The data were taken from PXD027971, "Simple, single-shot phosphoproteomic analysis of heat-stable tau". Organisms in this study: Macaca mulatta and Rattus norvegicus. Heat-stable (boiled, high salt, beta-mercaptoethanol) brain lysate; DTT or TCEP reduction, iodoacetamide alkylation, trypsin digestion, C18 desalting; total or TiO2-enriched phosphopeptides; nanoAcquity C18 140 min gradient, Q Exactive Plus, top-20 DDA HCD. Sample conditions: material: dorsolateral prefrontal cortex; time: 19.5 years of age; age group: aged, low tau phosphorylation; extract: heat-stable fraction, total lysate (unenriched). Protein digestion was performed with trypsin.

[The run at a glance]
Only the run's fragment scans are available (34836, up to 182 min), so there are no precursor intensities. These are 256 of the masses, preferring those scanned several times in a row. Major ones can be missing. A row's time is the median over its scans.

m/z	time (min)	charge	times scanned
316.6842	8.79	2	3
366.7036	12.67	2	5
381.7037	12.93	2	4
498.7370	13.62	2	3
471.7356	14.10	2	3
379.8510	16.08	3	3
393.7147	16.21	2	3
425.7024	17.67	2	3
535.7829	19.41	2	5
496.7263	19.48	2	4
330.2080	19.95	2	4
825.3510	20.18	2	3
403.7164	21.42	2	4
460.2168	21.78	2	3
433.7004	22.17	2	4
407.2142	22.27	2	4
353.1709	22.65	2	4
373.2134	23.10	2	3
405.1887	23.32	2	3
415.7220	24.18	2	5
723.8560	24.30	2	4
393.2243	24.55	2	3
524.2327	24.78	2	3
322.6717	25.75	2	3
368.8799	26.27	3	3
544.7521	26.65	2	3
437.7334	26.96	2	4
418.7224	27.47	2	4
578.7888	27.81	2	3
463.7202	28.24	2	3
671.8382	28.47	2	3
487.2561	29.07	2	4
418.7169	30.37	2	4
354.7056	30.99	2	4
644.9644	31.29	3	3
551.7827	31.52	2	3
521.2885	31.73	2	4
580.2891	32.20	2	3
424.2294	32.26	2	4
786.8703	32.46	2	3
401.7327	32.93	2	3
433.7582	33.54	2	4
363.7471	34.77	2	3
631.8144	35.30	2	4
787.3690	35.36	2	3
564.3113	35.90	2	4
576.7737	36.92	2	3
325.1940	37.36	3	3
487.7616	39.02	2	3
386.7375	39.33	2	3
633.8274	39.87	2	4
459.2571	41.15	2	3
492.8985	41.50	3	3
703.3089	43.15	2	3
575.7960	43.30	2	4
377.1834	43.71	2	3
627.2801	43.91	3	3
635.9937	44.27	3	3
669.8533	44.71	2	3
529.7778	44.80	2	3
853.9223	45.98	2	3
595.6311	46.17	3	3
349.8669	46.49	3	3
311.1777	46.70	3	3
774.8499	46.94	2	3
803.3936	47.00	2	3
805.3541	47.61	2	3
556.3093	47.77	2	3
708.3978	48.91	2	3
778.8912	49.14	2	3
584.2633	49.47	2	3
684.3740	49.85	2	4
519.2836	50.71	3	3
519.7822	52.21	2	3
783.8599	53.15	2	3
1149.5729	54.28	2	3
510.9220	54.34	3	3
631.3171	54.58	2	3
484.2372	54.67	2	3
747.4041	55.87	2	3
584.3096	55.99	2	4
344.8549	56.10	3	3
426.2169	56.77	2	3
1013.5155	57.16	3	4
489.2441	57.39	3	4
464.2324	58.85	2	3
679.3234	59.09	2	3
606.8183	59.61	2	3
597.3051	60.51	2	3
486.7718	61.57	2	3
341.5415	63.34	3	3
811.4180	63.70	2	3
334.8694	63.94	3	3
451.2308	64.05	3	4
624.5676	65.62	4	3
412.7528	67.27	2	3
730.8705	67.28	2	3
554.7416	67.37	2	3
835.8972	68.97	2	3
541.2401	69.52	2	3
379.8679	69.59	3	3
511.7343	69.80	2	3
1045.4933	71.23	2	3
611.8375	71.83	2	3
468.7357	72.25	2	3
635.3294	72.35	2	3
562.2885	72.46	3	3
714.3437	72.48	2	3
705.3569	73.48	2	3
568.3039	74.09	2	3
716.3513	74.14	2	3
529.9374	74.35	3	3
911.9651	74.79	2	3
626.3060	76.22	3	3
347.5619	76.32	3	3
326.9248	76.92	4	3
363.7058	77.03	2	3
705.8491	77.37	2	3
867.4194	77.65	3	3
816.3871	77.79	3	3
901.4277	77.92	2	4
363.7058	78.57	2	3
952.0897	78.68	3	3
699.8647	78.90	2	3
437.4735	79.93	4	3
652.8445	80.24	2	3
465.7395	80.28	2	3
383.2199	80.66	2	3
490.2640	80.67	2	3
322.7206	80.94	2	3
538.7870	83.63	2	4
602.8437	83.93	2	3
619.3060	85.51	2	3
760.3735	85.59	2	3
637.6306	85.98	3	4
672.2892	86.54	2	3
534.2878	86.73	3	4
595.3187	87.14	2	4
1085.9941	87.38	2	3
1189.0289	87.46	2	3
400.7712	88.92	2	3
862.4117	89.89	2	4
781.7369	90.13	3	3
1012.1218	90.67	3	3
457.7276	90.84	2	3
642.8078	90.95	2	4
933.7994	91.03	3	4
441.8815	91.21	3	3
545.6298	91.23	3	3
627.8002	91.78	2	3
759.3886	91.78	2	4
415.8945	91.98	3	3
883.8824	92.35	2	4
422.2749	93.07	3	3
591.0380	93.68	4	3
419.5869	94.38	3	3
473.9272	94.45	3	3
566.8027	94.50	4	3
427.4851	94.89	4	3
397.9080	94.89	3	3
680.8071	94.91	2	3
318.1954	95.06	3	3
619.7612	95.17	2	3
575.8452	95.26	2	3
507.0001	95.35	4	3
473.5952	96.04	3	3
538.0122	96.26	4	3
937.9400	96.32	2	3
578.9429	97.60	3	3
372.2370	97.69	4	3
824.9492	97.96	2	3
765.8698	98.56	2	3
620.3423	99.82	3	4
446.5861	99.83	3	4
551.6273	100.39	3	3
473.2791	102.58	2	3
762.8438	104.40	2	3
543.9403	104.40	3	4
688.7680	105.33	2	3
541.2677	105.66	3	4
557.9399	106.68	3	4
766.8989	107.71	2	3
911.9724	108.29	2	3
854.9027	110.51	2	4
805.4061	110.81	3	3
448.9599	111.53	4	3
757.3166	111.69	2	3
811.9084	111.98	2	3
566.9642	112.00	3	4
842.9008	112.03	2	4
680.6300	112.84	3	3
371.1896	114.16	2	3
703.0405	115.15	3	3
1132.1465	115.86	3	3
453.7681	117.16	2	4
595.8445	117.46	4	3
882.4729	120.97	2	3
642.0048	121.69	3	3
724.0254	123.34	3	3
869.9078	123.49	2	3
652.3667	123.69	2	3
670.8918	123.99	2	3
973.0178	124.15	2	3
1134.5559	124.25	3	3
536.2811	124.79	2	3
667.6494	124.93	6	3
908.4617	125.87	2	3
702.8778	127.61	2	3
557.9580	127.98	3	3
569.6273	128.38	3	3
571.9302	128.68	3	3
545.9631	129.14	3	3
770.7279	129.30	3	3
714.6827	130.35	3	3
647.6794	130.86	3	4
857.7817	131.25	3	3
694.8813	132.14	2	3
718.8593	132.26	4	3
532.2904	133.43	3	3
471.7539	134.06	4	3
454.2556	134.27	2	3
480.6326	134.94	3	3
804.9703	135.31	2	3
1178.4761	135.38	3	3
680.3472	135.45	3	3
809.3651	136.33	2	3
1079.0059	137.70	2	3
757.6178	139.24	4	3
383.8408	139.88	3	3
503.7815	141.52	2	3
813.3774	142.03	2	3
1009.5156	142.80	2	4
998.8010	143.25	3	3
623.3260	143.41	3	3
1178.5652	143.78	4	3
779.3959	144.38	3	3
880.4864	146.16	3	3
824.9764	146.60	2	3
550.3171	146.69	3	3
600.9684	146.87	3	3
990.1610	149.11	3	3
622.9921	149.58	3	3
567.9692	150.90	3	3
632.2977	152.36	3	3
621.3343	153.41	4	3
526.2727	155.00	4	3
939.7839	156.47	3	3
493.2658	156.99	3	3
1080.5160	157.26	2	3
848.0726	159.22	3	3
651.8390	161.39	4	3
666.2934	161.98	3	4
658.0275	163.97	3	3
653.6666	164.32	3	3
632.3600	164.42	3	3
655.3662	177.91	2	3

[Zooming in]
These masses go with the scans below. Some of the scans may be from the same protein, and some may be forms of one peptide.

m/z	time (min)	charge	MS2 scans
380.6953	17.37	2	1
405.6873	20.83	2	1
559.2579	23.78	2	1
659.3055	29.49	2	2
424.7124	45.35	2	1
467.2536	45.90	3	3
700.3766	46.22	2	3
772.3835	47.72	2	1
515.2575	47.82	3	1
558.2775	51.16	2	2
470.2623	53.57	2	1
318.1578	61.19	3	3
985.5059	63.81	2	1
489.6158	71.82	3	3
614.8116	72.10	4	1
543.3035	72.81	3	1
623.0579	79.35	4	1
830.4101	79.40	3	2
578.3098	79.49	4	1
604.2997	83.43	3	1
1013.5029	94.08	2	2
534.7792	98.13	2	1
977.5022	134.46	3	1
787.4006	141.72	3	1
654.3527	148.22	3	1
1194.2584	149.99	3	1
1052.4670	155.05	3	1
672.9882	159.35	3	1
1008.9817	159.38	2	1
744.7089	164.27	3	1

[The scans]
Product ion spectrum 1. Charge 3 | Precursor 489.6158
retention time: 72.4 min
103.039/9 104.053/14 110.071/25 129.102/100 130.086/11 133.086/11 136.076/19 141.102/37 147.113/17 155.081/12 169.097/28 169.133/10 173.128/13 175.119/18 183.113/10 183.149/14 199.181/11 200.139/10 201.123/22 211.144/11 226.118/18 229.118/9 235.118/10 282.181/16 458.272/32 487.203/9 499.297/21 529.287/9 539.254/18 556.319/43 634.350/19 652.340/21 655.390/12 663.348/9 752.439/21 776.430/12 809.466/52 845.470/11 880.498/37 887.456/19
Sequence: AKPLAVGKEDPVSR (strong)
From: G protein regulated inducer of neurite outgrowth 1 (GPRIN1, F6Z5B6)
Ion assignments: {"y1": 175.119, "b2-NH3": 183.113, "b2": 200.139, "b6-NH3^2": 282.181, "y4": 458.272, "y10^2": 529.287, "y12^2": 634.350, "y8": 887.456}

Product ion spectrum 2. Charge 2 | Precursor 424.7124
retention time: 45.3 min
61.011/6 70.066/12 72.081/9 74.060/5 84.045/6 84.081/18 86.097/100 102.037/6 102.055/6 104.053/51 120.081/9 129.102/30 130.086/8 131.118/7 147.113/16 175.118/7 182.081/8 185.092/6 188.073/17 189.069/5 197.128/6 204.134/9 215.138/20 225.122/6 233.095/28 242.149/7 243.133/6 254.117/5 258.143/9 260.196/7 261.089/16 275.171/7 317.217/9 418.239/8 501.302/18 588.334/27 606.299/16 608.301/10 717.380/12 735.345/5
Sequence: MESPSLGK (very strong)
From: G protein regulated inducer of neurite outgrowth 1 (GPRIN1, F6Z5B6)
Ion assignments: {"imm. P": 70.066, "imm. E-H2O": 84.045, "imm. K-NH3": 84.081, "imm. L/I": 86.097, "imm. E": 102.055, "imm. M": 104.053, "y1-H2O": 129.102, "y1-NH3": 130.086, "y1": 147.113, "int(SP)": 185.092, "y2": 204.134, "a2": 233.095, "y5-H2O^2": 242.149, "int(SLG)": 258.143, "b2": 261.089, "y3": 317.217, "y5": 501.302, "y6": 588.334, "y7": 717.380}

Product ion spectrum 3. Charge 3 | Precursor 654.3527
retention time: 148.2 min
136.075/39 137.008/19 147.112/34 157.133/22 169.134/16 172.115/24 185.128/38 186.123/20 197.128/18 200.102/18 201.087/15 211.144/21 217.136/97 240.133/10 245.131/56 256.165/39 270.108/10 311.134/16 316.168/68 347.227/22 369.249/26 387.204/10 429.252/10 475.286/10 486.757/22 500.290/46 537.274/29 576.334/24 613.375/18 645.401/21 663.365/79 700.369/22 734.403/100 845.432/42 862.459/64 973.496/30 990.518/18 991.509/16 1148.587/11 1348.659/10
Sequence: MLALALAESAQQASTQSLK (very strong)
From: Rho GTPase-activating protein 32 (ARHGAP32, A0A5F8AFZ7)
Ion assignments: {"y1": 147.112, "int(LA-CO)": 157.133, "int(LA)": 185.128, "int(AQ)": 200.102, "int(AE)": 201.087, "a2": 217.136, "b2": 245.131, "int(ALA)": 256.165, "b3": 316.168, "y3": 347.227, "int(LALA)": 369.249, "b4": 429.252, "y4": 475.286, "y9-H2O^2": 486.757, "b5": 500.290, "y5": 576.334, "b6": 613.375, "y6": 663.365, "y7": 734.403, "y8-NH3": 845.432, "y8": 862.459, "y9-NH3": 973.496, "y9": 990.518, "y11": 1148.587, "y13": 1348.659}

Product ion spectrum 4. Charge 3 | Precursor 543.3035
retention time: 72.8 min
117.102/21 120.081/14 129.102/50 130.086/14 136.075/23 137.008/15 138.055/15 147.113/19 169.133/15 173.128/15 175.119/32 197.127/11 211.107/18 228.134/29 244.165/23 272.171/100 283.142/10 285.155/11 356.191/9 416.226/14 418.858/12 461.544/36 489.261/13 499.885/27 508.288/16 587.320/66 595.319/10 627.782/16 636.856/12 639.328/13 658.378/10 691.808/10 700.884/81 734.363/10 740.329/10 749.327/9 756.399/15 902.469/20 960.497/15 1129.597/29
Sequence: VQGAVPVPERPPEPR (very strong)
From: Rho GTPase-activating protein 32 (ARHGAP32, A0A5F8AFZ7)
Ion assignments: {"int(VP-CO)": 169.133, "y1": 175.119, "int(VP)": 197.127, "b2-NH3": 211.107, "b2": 228.134, "y2": 272.171, "b3": 285.155, "b4": 356.191, "y8^2": 489.261, "b10-H2O^2": 508.288, "y10^2": 587.320, "y5": 595.319, "y11^2": 636.856, "y13^2": 700.884, "y14-NH3^2": 756.399}

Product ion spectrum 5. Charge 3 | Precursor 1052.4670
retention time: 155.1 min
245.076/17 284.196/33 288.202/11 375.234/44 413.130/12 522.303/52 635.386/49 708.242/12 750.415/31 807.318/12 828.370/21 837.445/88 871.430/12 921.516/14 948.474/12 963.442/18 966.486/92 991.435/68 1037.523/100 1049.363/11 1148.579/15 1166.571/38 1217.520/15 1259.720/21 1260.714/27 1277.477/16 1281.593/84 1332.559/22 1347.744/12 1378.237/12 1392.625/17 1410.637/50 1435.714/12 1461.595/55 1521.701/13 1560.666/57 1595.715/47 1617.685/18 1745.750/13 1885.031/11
Sequence: unidentified

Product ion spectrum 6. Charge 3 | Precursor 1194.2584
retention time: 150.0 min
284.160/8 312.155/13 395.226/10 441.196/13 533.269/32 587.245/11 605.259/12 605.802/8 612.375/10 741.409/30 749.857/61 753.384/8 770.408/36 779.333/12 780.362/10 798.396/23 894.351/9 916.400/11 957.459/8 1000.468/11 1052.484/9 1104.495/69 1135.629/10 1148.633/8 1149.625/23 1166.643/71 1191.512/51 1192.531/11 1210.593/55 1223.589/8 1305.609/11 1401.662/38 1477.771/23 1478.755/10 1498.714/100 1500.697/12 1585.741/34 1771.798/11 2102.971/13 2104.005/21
Sequence: LAALKDEPQTVPDVPSFGESPPLSPIDMDTQER selected as M+1 (strong)
From: Transcription factor JunD (JUND, A0A1D5R6J9)
Ion assignments: {"int(VPS)": 284.160, "int(VPD)": 312.155, "int(SPPL)": 395.226, "y4": 533.269, "b6": 612.375, "b7": 741.409, "y13^2": 749.857, "y6": 779.333, "y7": 894.351, "y9": 1104.495, "b11-H2O": 1148.633, "b11-NH3": 1149.625, "b11": 1166.643, "y10": 1191.512, "y12": 1401.662, "b14": 1477.771, "y13": 1498.714, "y14": 1585.741, "y16": 1771.798, "y19": 2102.971}

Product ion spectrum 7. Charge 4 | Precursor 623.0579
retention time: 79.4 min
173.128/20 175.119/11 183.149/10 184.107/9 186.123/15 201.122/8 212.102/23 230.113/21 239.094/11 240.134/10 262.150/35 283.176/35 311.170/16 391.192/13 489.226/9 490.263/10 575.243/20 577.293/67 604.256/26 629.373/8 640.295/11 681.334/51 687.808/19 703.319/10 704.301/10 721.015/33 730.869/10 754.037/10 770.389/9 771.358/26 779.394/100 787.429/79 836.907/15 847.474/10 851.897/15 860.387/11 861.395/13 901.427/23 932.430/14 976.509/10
Sequence: AGTVSSGKEDPVSSREDPISVESR (very strong)
From: G protein regulated inducer of neurite outgrowth 1 (GPRIN1, F6Z5B6)
Ion assignments: {"int(TV-CO)": 173.128, "y1": 175.119, "int(GK)": 186.123, "int(TV)": 201.122, "b3-H2O": 212.102, "b3": 230.113, "y2": 262.150, "b4-H2O": 311.170, "y3": 391.192, "y4": 490.263, "y5": 577.293, "y12^2": 681.334, "y20^3": 721.015, "y13^2": 730.869, "y21^3": 754.037, "y14^2": 779.394, "y7": 787.429, "y15^2": 836.907, "b17^2": 851.897, "y16^2": 901.427, "b10": 932.430}

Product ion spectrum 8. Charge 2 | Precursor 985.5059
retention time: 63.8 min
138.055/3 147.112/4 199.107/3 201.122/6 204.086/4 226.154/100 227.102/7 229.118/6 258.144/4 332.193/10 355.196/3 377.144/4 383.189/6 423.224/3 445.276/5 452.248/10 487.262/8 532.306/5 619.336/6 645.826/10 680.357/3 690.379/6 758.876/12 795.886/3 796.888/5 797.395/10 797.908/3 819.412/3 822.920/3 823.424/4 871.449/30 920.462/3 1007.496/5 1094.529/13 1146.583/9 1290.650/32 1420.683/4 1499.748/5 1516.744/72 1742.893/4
Sequence: VEPKPEPVSSTEASSLGQK (very strong)
From: G protein regulated inducer of neurite outgrowth 1 (GPRIN1, F6Z5B6)
Ion assignments: {"y1": 147.112, "int(EP-CO)": 199.107, "a2": 201.122, "int(PK)": 226.154, "int(EP)": 227.102, "b2": 229.118, "y2-NH3": 258.144, "y3": 332.193, "int(EPK)": 355.196, "int(PEPV)": 423.224, "y4": 445.276, "int(EPKP)": 452.248, "y5": 532.306, "y6": 619.336, "y13^2": 645.826, "b6": 680.357, "y7": 690.379, "y15^2": 758.876, "y8": 819.412, "y16^2": 822.920, "y16^2 13C": 823.424, "y17^2": 871.449, "y9": 920.462, "y10": 1007.496, "y11": 1094.529, "y13": 1290.650, "b14-H2O": 1420.683, "y15": 1516.744}

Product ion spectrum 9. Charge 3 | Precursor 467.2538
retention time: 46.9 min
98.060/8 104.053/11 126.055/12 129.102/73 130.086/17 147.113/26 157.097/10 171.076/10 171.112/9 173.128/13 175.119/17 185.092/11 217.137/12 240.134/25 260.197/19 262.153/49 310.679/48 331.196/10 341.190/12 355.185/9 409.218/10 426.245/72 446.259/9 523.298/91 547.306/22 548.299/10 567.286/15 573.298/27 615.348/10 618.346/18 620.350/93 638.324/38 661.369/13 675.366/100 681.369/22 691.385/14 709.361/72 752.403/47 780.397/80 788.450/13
Sequence: SPRPEAAAPPPGPR (very strong)
From: G protein regulated inducer of neurite outgrowth 1 (GPRIN1, F6Z5B6)
Ion assignments: {"a2": 157.097, "y1": 175.119, "b2": 185.092, "int(AAP)": 240.134, "y5^2": 262.153, "y6^2": 310.679, "b3": 341.190, "b7^2": 355.185, "y4-NH3": 409.218, "y4": 426.245, "y5": 523.298, "b5": 567.286, "y6": 620.350, "b6": 638.324, "a7": 681.369, "y7": 691.385, "b7": 709.361, "a8": 752.403, "b8": 780.397}

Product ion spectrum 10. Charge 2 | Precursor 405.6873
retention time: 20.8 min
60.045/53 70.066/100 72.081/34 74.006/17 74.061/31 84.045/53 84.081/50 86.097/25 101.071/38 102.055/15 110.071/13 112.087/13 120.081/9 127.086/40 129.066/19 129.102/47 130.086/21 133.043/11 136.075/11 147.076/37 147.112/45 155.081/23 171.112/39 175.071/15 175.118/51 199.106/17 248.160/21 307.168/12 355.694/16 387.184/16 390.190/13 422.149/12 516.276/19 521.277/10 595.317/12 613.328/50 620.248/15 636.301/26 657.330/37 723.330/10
Sequence: SSDC(+57.02)ITK (very strong)
From: Reticulon (EGK_06080, G7NCQ8)
Ion assignments: {"a1": 60.045, "imm. T": 74.061, "imm. K-NH3": 84.081, "imm. L/I": 86.097, "y1-H2O": 129.102, "y1-NH3": 130.086, "imm. C(cam)": 133.043, "a2": 147.076, "y1": 147.112, "b2": 175.071, "y2": 248.160, "y4": 521.277, "y5": 636.301, "y6": 723.330}

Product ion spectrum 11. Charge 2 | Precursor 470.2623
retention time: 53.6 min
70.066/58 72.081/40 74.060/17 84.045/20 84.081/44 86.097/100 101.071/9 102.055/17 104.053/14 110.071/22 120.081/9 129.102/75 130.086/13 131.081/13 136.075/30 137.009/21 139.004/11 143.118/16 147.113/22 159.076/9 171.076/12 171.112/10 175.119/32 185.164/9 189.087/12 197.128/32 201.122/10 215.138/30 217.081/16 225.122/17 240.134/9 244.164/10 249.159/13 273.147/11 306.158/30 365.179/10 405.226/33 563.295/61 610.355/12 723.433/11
Sequence: TDLTSFKK (strong)
From: G protein regulated inducer of neurite outgrowth 1 (GPRIN1, F6Z5B6)
Ion assignments: {"a1": 74.060, "imm. K-NH3": 84.081, "imm. L/I": 86.097, "imm. F": 120.081, "y1-H2O": 129.102, "y1-NH3": 130.086, "y1": 147.113, "a2": 189.087, "b2": 217.081, "y5": 610.355, "y6": 723.433}

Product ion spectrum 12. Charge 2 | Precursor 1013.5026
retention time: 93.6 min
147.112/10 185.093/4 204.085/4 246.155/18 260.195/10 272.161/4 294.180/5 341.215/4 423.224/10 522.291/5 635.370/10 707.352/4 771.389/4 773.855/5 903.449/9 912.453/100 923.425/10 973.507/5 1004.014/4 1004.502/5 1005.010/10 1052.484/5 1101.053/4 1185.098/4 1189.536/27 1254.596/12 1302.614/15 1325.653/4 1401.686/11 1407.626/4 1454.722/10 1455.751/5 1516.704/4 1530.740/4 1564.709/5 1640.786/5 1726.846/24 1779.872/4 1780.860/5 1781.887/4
Sequence: TTPPVEVLHESESSGSEIK (very strong)
From: Reticulon (EGK_06080, G7NCQ8)
Ion assignments: {"y1": 147.112, "b2-H2O": 185.093, "y2": 260.195, "a3": 272.161, "int(PPV)": 294.180, "int(PPVE)": 423.224, "int(PPVEV)": 522.291, "y7": 707.352, "y17-H2O^2": 903.449, "y17^2": 912.453, "y9": 923.425, "precursor-H2O^2": 1004.502, "precursor-H2O^2 13C": 1005.010, "y10": 1052.484, "y11": 1189.536, "y12": 1302.614, "y13": 1401.686, "y14": 1530.740, "y16": 1726.846}

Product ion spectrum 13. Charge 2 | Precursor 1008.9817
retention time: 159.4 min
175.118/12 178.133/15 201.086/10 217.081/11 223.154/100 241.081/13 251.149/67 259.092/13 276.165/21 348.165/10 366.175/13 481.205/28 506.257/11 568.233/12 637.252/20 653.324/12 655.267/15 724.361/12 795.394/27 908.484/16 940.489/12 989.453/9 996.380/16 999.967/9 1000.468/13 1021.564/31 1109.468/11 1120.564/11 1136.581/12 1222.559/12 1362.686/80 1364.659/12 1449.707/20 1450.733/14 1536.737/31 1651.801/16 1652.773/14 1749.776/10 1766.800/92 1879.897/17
Sequence: HIDDSSPEDLIAAFTETR (very strong)
From: Reticulon (EGK_06080, G7NCQ8)
Ion assignments: {"y1": 175.118, "a2": 223.154, "b2": 251.149, "y2": 276.165, "b3-H2O": 348.165, "b3": 366.175, "b4": 481.205, "y4": 506.257, "b5": 568.233, "b6-H2O": 637.252, "y5": 653.324, "b6": 655.267, "y6": 724.361, "y7": 795.394, "y8": 908.484, "b9": 996.380, "precursor-H2O^2": 999.967, "precursor-NH3^2": 1000.468, "y9": 1021.564, "b10": 1109.468, "y10": 1136.581, "b11": 1222.559, "y12": 1362.686, "y13": 1449.707, "y14": 1536.737, "y15": 1651.801, "y16-NH3": 1749.776, "y16": 1766.800, "y17": 1879.897}

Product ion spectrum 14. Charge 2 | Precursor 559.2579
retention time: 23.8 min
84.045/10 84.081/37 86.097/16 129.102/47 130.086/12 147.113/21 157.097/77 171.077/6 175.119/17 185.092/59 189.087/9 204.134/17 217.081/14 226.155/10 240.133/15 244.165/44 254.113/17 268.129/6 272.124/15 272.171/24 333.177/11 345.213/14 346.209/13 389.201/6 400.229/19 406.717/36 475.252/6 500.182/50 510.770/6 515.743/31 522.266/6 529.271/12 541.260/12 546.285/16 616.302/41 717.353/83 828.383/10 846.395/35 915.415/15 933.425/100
Sequence: SPSETSEQPR (very strong)
From: PIPK domain-containing protein (EGK_09912, G7NLV0)
Ion assignments: {"imm. E-H2O": 84.045, "a2": 157.097, "int(TS-H2O)": 171.077, "y1": 175.119, "b2": 185.092, "int(TS)": 189.087, "int(SE)": 217.081, "b3-H2O": 254.113, "b3": 272.124, "y2": 272.171, "y3": 400.229, "y9^2": 515.743, "y4": 529.271, "y5": 616.302, "y6": 717.353, "y7-H2O": 828.383, "y7": 846.395, "y8-H2O": 915.415, "y8": 933.425}

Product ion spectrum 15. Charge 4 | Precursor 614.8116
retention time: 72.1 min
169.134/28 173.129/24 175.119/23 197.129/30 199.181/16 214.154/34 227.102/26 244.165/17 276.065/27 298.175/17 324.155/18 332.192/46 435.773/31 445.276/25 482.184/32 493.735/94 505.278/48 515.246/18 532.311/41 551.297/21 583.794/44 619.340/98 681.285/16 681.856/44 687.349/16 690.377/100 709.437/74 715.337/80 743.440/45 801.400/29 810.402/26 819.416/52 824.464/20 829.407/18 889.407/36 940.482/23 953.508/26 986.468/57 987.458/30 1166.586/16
Compared with scan 8, the neutral mass is about 486.22 Da heavier. Recurring here: that scan's y3, y4, y5, y6, y7 and y8. Moved by the same mass: that scan's b2 to 715.337 (b7 here), b6 to 1166.586 (b11 here).
Sequence: GSEGRVEPKPEPVSSTEASSLGQK (strong)
From: G protein regulated inducer of neurite outgrowth 1 (GPRIN1, F6Z5B6)
Ion assignments: {"int(PV-CO)": 169.134, "int(PV)": 197.129, "int(EP)": 227.102, "int(PEP)": 324.155, "y3": 332.192, "y4": 445.276, "y5": 532.311, "b11^2": 583.794, "y6": 619.340, "b13^2": 681.856, "y7": 690.377, "b7": 715.337, "b16-H2O^2": 810.402, "y8": 819.416, "b9": 940.482, "b11": 1166.586}

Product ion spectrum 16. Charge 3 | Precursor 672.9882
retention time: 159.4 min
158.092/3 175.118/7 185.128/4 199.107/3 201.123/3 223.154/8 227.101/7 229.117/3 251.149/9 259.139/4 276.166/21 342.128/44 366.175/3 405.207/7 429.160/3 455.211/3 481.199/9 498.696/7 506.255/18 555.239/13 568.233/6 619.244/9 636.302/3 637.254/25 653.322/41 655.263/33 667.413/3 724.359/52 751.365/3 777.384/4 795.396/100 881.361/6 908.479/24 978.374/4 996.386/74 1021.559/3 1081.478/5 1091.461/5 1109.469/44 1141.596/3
The same neutral mass as scan 13, at another charge and at about the same time. Recurring here: scan 13's y1, y2, y4, y5, y6, y7, y8 and y9.
Sequence: HIDDSSPEDLIAAFTETR (very strong)
From: Reticulon (EGK_06080, G7NCQ8)
Ion assignments: {"y1-NH3": 158.092, "y1": 175.118, "int(IA)": 185.128, "int(PE-CO)": 199.107, "int(ID-CO)": 201.123, "a2": 223.154, "int(PE)": 227.101, "int(ID)": 229.117, "b2": 251.149, "y2-NH3": 259.139, "y2": 276.166, "int(PED)": 342.128, "b3": 366.175, "y3": 405.207, "int(SPED)": 429.160, "int(PEDL)": 455.211, "b4": 481.199, "b9^2": 498.696, "y4": 506.255, "b10^2": 555.239, "b5": 568.233, "b6-H2O": 637.254, "y5": 653.322, "b6": 655.263, "y6": 724.359, "y7-H2O": 777.384, "y7": 795.396, "b8": 881.361, "y8": 908.479, "b9-H2O": 978.374, "b9": 996.386, "y9": 1021.559, "a10": 1081.478, "b10-H2O": 1091.461, "b10": 1109.469}

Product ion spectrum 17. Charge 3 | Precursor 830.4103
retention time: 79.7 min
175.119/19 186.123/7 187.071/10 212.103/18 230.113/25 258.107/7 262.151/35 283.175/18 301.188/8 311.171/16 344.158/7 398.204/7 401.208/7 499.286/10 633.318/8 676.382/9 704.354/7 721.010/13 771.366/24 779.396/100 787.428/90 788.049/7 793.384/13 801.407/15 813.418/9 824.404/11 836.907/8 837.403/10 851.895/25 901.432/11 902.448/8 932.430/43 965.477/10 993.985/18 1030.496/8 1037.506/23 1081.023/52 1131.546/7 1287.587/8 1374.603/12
Same neutral mass as scan 7, in a different charge state and at about the same time. Recurring here: that scan's b10, b17^2, y1, y2, y7, y14^2, y15^2 and y16^2.
Sequence: AGTVSSGKEDPVSSREDPISVESR (very strong)
From: G protein regulated inducer of neurite outgrowth 1 (GPRIN1, F6Z5B6)
Ion assignments: {"y1": 175.119, "int(GK)": 186.123, "b3-H2O": 212.103, "b3": 230.113, "y2": 262.151, "b4-H2O": 311.171, "b5-H2O": 398.204, "y14^2": 779.396, "y7": 787.428, "precursor-H2O^3": 824.404, "y15^2": 836.907, "y15^2 13C": 837.403, "b17^2": 851.895, "y16^2": 901.432, "y8": 902.448, "b10": 932.430, "y17^2": 965.477, "y18^2": 993.985, "y19^2": 1037.506, "y20^2": 1081.023}

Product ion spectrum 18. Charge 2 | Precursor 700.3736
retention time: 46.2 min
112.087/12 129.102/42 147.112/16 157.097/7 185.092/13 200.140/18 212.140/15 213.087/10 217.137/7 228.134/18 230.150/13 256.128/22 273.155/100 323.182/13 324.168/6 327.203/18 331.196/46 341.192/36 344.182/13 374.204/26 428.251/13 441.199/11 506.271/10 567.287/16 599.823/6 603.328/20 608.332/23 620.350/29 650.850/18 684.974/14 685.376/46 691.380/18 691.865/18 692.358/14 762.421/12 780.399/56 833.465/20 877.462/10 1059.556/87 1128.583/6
Same neutral mass as scan 9, in a different charge state. The peaks in common include that scan's b2, b3, b5, b8, y6 and y7.
Sequence: SPRPEAAAPPPGPR (very strong)
From: G protein regulated inducer of neurite outgrowth 1 (GPRIN1, F6Z5B6)
Ion assignments: {"imm. R-NH3": 112.087, "a2": 157.097, "b2": 185.092, "b3-H2O": 323.182, "b3-NH3": 324.168, "b3": 341.192, "y5-NH3": 506.271, "b5": 567.287, "y12-NH3^2": 599.823, "y6-NH3": 603.328, "y12^2": 608.332, "y6": 620.350, "y7": 691.380, "precursor-NH3^2": 691.865, "y8": 762.421, "b8": 780.399, "y9": 833.465, "b9": 877.462, "y11": 1059.556, "b12": 1128.583}

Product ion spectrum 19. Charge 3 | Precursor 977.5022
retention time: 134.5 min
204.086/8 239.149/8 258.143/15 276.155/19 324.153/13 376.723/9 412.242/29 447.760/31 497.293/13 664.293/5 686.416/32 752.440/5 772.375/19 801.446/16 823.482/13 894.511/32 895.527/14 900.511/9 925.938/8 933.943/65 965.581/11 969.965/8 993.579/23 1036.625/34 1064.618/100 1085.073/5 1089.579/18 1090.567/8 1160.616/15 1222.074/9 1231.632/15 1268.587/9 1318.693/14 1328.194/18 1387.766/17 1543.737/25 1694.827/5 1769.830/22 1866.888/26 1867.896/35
Sequence: VRPGSALAAAVAPPEPSEPVRDVSWDEK (strong)
From: G protein regulated inducer of neurite outgrowth 1 (GPRIN1, F6Z5B6)
Ion assignments: {"b2-NH3": 239.149, "y2-H2O": 258.143, "y2": 276.155, "int(PPE)": 324.153, "b8^2": 376.723, "b9^2": 412.242, "b10^2": 447.760, "b11^2": 497.293, "y5": 664.293, "b8": 752.440, "y13^2": 772.375, "b9": 823.482, "b10": 894.511, "y16^2": 933.943, "a11": 965.581, "b11": 993.579, "a12": 1036.625, "b12": 1064.618, "b15": 1387.766, "y13": 1543.737, "y15": 1769.830, "y16": 1866.888, "y16 13C": 1867.896}

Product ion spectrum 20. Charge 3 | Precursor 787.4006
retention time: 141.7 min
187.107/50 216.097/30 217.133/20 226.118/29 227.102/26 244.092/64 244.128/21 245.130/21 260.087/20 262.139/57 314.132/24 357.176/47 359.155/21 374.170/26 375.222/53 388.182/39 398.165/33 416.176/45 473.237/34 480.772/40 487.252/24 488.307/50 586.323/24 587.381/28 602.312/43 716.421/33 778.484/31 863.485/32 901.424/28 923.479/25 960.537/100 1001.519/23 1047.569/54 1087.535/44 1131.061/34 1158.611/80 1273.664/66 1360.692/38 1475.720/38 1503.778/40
Sequence: VSGDGVIEKDSPESPFEVIIDK (very strong)
From: Reticulon (EGK_06080, G7NCQ8)
Ion assignments: {"b2": 187.107, "int(PF-CO)": 217.133, "b3-H2O": 226.118, "int(PE)": 227.102, "b3": 244.128, "int(PF)": 245.130, "int(SGD)": 260.087, "y2": 262.139, "int(SPE)": 314.132, "b4": 359.155, "int(PFE)": 374.170, "y3": 375.222, "a5": 388.182, "b5-H2O": 398.165, "b5": 416.176, "int(PFEV)": 473.237, "y8^2": 480.772, "y4": 488.307, "int(PFEVI)": 586.323, "y6": 716.421, "y7": 863.485, "y16^2": 923.479, "y8": 960.537, "y18^2": 1001.519, "y9": 1047.569, "y21^2": 1131.061, "y10-H2O": 1158.611, "y11": 1273.664, "y12": 1360.692, "y13": 1475.720}

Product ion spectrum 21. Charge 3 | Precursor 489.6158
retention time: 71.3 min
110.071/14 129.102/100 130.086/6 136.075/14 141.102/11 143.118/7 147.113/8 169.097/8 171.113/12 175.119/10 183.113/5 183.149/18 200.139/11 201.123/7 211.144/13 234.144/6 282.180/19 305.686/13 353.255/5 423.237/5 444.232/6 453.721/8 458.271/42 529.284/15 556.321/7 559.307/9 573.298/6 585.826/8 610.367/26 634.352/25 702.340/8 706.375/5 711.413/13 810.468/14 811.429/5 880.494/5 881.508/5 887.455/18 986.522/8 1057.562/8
Same precursor as scan 1. The peaks in common include that scan's b2, y1, y4, y8, y10^2 and y12^2.
Sequence: AKPLAVGKEDPVSR (very strong)
From: G protein regulated inducer of neurite outgrowth 1 (GPRIN1, F6Z5B6)
Ion assignments: {"y1": 175.119, "b2-NH3": 183.113, "b2": 200.139, "b6-NH3^2": 282.180, "y12^3": 423.237, "y8^2": 444.232, "y4": 458.271, "y10^2": 529.284, "y5": 573.298, "y11^2": 585.826, "y12^2": 634.352, "y6": 702.340, "y8": 887.455, "y9": 986.522, "y10": 1057.562}

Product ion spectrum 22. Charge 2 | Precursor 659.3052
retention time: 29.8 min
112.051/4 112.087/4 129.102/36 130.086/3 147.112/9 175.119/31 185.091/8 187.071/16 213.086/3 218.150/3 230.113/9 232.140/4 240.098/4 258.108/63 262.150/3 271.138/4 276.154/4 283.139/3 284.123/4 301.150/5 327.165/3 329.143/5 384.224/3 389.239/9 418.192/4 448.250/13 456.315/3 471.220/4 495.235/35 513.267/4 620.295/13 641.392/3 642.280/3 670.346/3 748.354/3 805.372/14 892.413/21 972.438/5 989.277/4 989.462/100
Sequence: ADAAPSGQGDSVSR (very strong)
From: G protein regulated inducer of neurite outgrowth 1 (GPRIN1, F6Z5B6)
Ion assignments: {"imm. R-NH3": 112.087, "y1": 175.119, "int(PS)": 185.091, "b2": 187.071, "a3": 230.113, "b3-H2O": 240.098, "b3": 258.108, "y2": 262.150, "a4": 301.150, "int(AAPS)": 327.165, "b4": 329.143, "y4": 448.250, "y10^2": 495.235, "y6": 620.295, "y7": 748.354, "y8": 805.372, "y9": 892.413, "y10-NH3": 972.438, "y10": 989.462}

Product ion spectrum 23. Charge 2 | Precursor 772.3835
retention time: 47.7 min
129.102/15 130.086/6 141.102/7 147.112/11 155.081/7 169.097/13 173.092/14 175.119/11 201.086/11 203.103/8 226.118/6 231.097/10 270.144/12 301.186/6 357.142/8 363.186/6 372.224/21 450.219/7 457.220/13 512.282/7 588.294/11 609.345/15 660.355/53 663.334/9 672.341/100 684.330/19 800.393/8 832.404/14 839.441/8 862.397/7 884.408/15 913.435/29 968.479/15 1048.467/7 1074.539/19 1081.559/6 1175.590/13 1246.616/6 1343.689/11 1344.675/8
Sequence: AEPATGGKGDPLSSEK (very strong)
From: G protein regulated inducer of neurite outgrowth 1 (GPRIN1, F6Z5B6)
Ion assignments: {"y1-H2O": 129.102, "y1-NH3": 130.086, "int(PA-CO)": 141.102, "y1": 147.112, "int(PA)": 169.097, "a2": 173.092, "b2": 201.086, "a3": 270.144, "y3": 363.186, "y4": 450.219, "int(PATGGK)": 512.282, "y12^2": 588.294, "y6": 660.355, "y14-H2O^2": 663.334, "y14^2": 672.341, "y8": 832.404, "b10": 884.408, "y11": 1074.539, "y12": 1175.590, "y13": 1246.616, "y14": 1343.689}

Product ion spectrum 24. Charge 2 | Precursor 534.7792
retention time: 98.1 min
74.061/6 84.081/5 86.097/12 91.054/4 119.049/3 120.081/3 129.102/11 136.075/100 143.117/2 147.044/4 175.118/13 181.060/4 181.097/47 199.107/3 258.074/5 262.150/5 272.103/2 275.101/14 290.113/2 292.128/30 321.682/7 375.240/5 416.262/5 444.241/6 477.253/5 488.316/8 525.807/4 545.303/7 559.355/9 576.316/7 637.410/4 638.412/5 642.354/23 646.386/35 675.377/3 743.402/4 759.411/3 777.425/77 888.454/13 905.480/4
Sequence: YQMSALLSR (very strong)
From: Reticulon (EGK_06080, G7NCQ8)
Ion assignments: {"imm. L/I": 86.097, "imm. Y": 136.075, "y1": 175.118, "y2": 262.150, "b2-NH3": 275.101, "b2": 292.128, "y8-H2O^2": 444.241, "y4": 488.316, "y5": 559.355, "y6": 646.386, "y7-H2O": 759.411, "y7": 777.425, "y8-NH3": 888.454, "y8": 905.480}
Probable second peptide in the scan: GKGFSVVADTPELQR/3 at m/z 535.29, with y3 416.262, y4 545.303, b6 576.316, y5 642.354, b7 675.377, y6 743.402

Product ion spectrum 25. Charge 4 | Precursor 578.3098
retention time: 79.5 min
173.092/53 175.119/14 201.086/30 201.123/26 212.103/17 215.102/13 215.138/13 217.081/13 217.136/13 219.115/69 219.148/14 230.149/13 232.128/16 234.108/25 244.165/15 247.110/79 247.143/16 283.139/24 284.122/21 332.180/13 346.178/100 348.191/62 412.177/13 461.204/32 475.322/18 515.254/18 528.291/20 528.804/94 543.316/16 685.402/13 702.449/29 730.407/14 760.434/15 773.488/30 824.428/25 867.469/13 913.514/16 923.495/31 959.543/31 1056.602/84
Sequence: AETKLPGQEGATAPGEAGAVSLKK (strong)
From: G protein regulated inducer of neurite outgrowth 1 (GPRIN1, F6Z5B6)
Ion assignments: {"a2": 173.092, "b2": 201.086, "int(PGQ)": 283.139, "b3-H2O": 284.122, "y4": 475.322, "y22^4": 528.291, "y11^2": 528.804, "b5": 543.316, "y7": 702.449, "y8": 773.488, "y10": 959.543, "y11": 1056.602}

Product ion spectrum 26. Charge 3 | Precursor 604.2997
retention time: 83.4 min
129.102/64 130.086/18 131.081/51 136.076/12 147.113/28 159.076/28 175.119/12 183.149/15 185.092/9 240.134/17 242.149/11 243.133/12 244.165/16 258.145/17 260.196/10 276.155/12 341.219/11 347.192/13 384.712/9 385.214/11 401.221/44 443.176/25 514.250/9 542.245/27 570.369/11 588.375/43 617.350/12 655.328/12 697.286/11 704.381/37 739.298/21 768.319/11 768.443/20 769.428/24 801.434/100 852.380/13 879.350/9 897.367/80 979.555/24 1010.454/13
Sequence: SASAQHDAELPSEEVLK (very strong)
From: Reticulon (EGK_06080, G7NCQ8)
Ion assignments: {"y1-H2O": 129.102, "y1-NH3": 130.086, "a2": 131.081, "y1": 147.113, "b2": 159.076, "int(PS)": 185.092, "int(EL)": 243.133, "y2": 260.196, "y7^2": 401.221, "int(PSEE)": 443.176, "int(PSEEV)": 542.245, "y5": 617.350, "int(PSEEVL)": 655.328, "b7": 697.286, "y6": 704.381, "b8": 768.319, "y7": 801.434, "b9-H2O": 879.350, "b9": 897.367, "b10": 1010.454}

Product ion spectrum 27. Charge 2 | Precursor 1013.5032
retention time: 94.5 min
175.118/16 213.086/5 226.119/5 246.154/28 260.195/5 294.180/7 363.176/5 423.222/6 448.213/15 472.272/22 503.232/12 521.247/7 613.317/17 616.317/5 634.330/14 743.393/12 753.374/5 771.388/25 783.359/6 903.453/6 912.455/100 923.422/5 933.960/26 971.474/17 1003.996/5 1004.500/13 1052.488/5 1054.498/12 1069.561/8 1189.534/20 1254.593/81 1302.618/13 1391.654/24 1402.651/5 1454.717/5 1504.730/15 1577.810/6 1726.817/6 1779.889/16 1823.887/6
The same precursor as scan 12. Shared peaks include scan 12's y2, y9, y10, y11, y12, y16 and y17^2.
Sequence: TTPPVEVLHESESSGSEIK (strong)
From: Reticulon (EGK_06080, G7NCQ8)
Ion assignments: {"y2": 260.195, "int(PPV)": 294.180, "int(PPVE)": 423.222, "y17-H2O^2": 903.453, "y17^2": 912.455, "y9": 923.422, "precursor-H2O^2": 1004.500, "y10": 1052.488, "y11": 1189.534, "y12": 1302.618, "y16": 1726.817, "y17": 1823.887}

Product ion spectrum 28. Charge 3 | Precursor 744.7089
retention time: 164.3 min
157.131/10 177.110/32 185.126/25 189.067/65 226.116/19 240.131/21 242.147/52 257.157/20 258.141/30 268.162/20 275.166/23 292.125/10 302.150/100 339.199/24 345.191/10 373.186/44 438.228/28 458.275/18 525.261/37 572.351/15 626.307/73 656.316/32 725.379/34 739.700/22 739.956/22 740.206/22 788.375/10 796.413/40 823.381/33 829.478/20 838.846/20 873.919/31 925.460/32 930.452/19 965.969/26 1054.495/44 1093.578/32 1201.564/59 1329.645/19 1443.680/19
Sequence: MGLALTAMNKFEEAVTSYQK (very strong)
From: Small glutamine-rich tetratricopeptide repeat-containing protein beta (SGTB, F6WDT2)
Ion assignments: {"int(LA-CO)": 157.131, "int(LA)": 185.126, "b2": 189.067, "int(GLA)": 242.147, "y2-H2O": 257.157, "y2-NH3": 258.141, "y2": 275.166, "int(YQ)": 292.125, "b3": 302.150, "a4": 345.191, "b4": 373.186, "y3": 438.228, "y4": 525.261, "y5": 626.307, "y11-H2O^2": 656.316, "y6": 725.379, "y7": 796.413, "y14^2": 823.381, "y15^2": 873.919, "y8": 925.460, "y16^2": 930.452, "y17^2": 965.969, "y9": 1054.495, "y10": 1201.564, "y11": 1329.645, "y12": 1443.680}

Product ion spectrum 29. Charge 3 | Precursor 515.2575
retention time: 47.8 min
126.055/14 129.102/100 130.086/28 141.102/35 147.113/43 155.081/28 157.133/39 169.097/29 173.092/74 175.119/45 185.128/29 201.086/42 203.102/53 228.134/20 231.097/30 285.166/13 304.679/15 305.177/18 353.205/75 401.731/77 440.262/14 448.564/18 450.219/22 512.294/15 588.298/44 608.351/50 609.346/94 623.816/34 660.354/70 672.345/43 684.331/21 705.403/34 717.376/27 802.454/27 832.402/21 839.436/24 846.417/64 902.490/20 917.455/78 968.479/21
The same neutral mass as scan 23, at another charge and at about the same time. The peaks in common include that scan's b2, y1, y4, y6, y8, y12^2 and y14^2.
Sequence: AEPATGGKGDPLSSEK (strong)
From: G protein regulated inducer of neurite outgrowth 1 (GPRIN1, F6Z5B6)
Ion assignments: {"y1-H2O": 129.102, "y1-NH3": 130.086, "y1": 147.113, "a2": 173.092, "b2": 201.086, "y14^3": 448.564, "y4": 450.219, "y12^2": 588.298, "y13^2": 623.816, "y6": 660.354, "y14^2": 672.345, "y8": 832.402}
Probable second peptide in the scan: TESSGIETEPTVHR/3 at m/z 514.92, with y1 175.119, b2 231.097, y4 512.294, y5 609.346, y7 839.436, y8 968.479

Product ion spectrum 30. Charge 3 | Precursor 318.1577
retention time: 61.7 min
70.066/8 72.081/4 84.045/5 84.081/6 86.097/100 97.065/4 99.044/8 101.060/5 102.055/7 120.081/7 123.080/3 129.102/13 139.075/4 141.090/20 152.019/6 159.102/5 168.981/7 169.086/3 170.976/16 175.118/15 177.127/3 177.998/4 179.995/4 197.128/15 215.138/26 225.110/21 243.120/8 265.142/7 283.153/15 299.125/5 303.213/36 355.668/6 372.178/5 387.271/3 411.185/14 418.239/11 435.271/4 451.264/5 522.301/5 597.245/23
Sequence: WSNFDRK (strong)
From: Sodium/hydrogen exchanger 3 (Slc9a3, P26433, Rattus norvegicus)
Ion assignments: {"imm. K-NH3": 84.081, "imm. F": 120.081, "y1-H2O": 129.102, "y4^2": 283.153, "y2": 303.213, "y3": 418.239}

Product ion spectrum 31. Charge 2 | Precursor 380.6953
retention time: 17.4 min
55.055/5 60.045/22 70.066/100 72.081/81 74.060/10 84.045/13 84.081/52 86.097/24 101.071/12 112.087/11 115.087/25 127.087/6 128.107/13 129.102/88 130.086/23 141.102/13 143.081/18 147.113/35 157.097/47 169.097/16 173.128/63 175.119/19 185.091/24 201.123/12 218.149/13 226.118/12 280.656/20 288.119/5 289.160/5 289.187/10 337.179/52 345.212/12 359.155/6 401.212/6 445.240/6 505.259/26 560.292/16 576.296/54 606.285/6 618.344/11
Sequence: SPASEAAK (very strong)
From: Reticulon (EGK_06080, G7NCQ8)
Ion assignments: {"a1": 60.045, "imm. P": 70.066, "imm. E-H2O": 84.045, "imm. K-NH3": 84.081, "int(AA-CO)": 115.087, "y1-H2O": 129.102, "y1-NH3": 130.086, "int(PA-CO)": 141.102, "int(AA)": 143.081, "y1": 147.113, "a2": 157.097, "int(PA)": 169.097, "b2": 185.091, "y2-NH3": 201.123, "y2": 218.149, "int(ASE)": 288.119, "y3": 289.187, "y7^2": 337.179, "int(ASEA)": 359.155, "y5": 505.259, "y6": 576.296}

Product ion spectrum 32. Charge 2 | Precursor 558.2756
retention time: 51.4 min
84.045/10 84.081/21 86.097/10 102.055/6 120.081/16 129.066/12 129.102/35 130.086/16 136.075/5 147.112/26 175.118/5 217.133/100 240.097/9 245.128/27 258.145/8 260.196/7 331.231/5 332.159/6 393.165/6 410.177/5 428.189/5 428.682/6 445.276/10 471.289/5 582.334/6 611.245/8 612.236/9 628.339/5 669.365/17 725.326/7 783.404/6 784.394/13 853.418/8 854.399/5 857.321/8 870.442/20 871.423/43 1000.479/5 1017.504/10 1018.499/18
Sequence: unknown
A peptide near this m/z would explain some peaks: PFSNSHNALK/2 at m/z 557.79, with y1 147.112, b2 245.128, y2 260.196, b3 332.159, y4 445.276, y5 582.334, y6 669.365, y8 870.442, y9 1017.504

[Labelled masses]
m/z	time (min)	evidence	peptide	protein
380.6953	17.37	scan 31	SPASEAAK	Reticulon (G7NCQ8)
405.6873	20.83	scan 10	SSDC(+57.02)ITK	Reticulon (G7NCQ8)
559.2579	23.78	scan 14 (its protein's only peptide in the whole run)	SPSETSEQPR	PIPK domain-containing protein (G7NLV0) (rests on one peptide)
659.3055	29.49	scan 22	ADAAPSGQGDSVSR	GPRIN1
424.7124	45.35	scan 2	MESPSLGK	GPRIN1
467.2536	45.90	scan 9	SPRPEAAAPPPGPR	GPRIN1
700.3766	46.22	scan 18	SPRPEAAAPPPGPR	GPRIN1
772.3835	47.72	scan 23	AEPATGGKGDPLSSEK	GPRIN1
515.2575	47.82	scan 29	AEPATGGKGDPLSSEK	GPRIN1
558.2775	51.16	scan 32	unlabelled	-
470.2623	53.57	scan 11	TDLTSFKK	GPRIN1
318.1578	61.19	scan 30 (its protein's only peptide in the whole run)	WSNFDRK	Slc9a3 (rests on one peptide)
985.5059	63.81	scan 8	VEPKPEPVSSTEASSLGQK	GPRIN1
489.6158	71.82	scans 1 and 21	AKPLAVGKEDPVSR	GPRIN1
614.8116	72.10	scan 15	GSEGRVEPKPEPVSSTEASSLGQK	GPRIN1
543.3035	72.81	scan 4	VQGAVPVPERPPEPR	ARHGAP32
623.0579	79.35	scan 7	AGTVSSGKEDPVSSREDPISVESR	GPRIN1
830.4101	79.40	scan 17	AGTVSSGKEDPVSSREDPISVESR	GPRIN1
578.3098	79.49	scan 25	AETKLPGQEGATAPGEAGAVSLKK	GPRIN1
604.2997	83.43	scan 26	SASAQHDAELPSEEVLK	Reticulon (G7NCQ8)
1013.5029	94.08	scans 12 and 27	TTPPVEVLHESESSGSEIK	Reticulon (G7NCQ8)
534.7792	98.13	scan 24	YQMSALLSR	Reticulon (G7NCQ8)
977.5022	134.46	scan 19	VRPGSALAAAVAPPEPSEPVRDVSWDEK	GPRIN1
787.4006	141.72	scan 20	VSGDGVIEKDSPESPFEVIIDK	Reticulon (G7NCQ8)
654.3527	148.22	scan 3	MLALALAESAQQASTQSLK	ARHGAP32
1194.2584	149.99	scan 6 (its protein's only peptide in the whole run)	LAALKDEPQTVPDVPSFGESPPLSPIDMDTQER selected as M+1	JUND (rests on one peptide)
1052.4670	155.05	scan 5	unlabelled	-
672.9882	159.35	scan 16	HIDDSSPEDLIAAFTETR	Reticulon (G7NCQ8)
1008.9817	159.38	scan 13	HIDDSSPEDLIAAFTETR	Reticulon (G7NCQ8)
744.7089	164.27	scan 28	MGLALTAMNKFEEAVTSYQK	SGTB

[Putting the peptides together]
- Scans 1, 2, 7, 8, 9, 11, 15, 17, 18, 19, 21, 22, 23, 25 and 29: 11 peptides of G protein regulated inducer of neurite outgrowth 1 (GPRIN1, F6Z5B6). These scans cover residues 349-356, 397-420, 459-474, 491-504, 507-520, 586-609, 652-659, 693-716, 726-739 and 845-872 of its 962 residues.
- Scans 3 and 4: 2 peptides of Rho GTPase-activating protein 32 (ARHGAP32, A0A5F8AFZ7). These scans cover residues 1070-1088 and 1387-1401 of its 2136 residues.
- Scans 10, 12, 13, 16, 20, 24, 26, 27 and 31: 7 peptides of Reticulon (EGK_06080, G7NCQ8). These scans cover residues 233-254, 305-313, 355-361, 575-582, 643-660, 684-702 and 757-773 of its 1030 residues.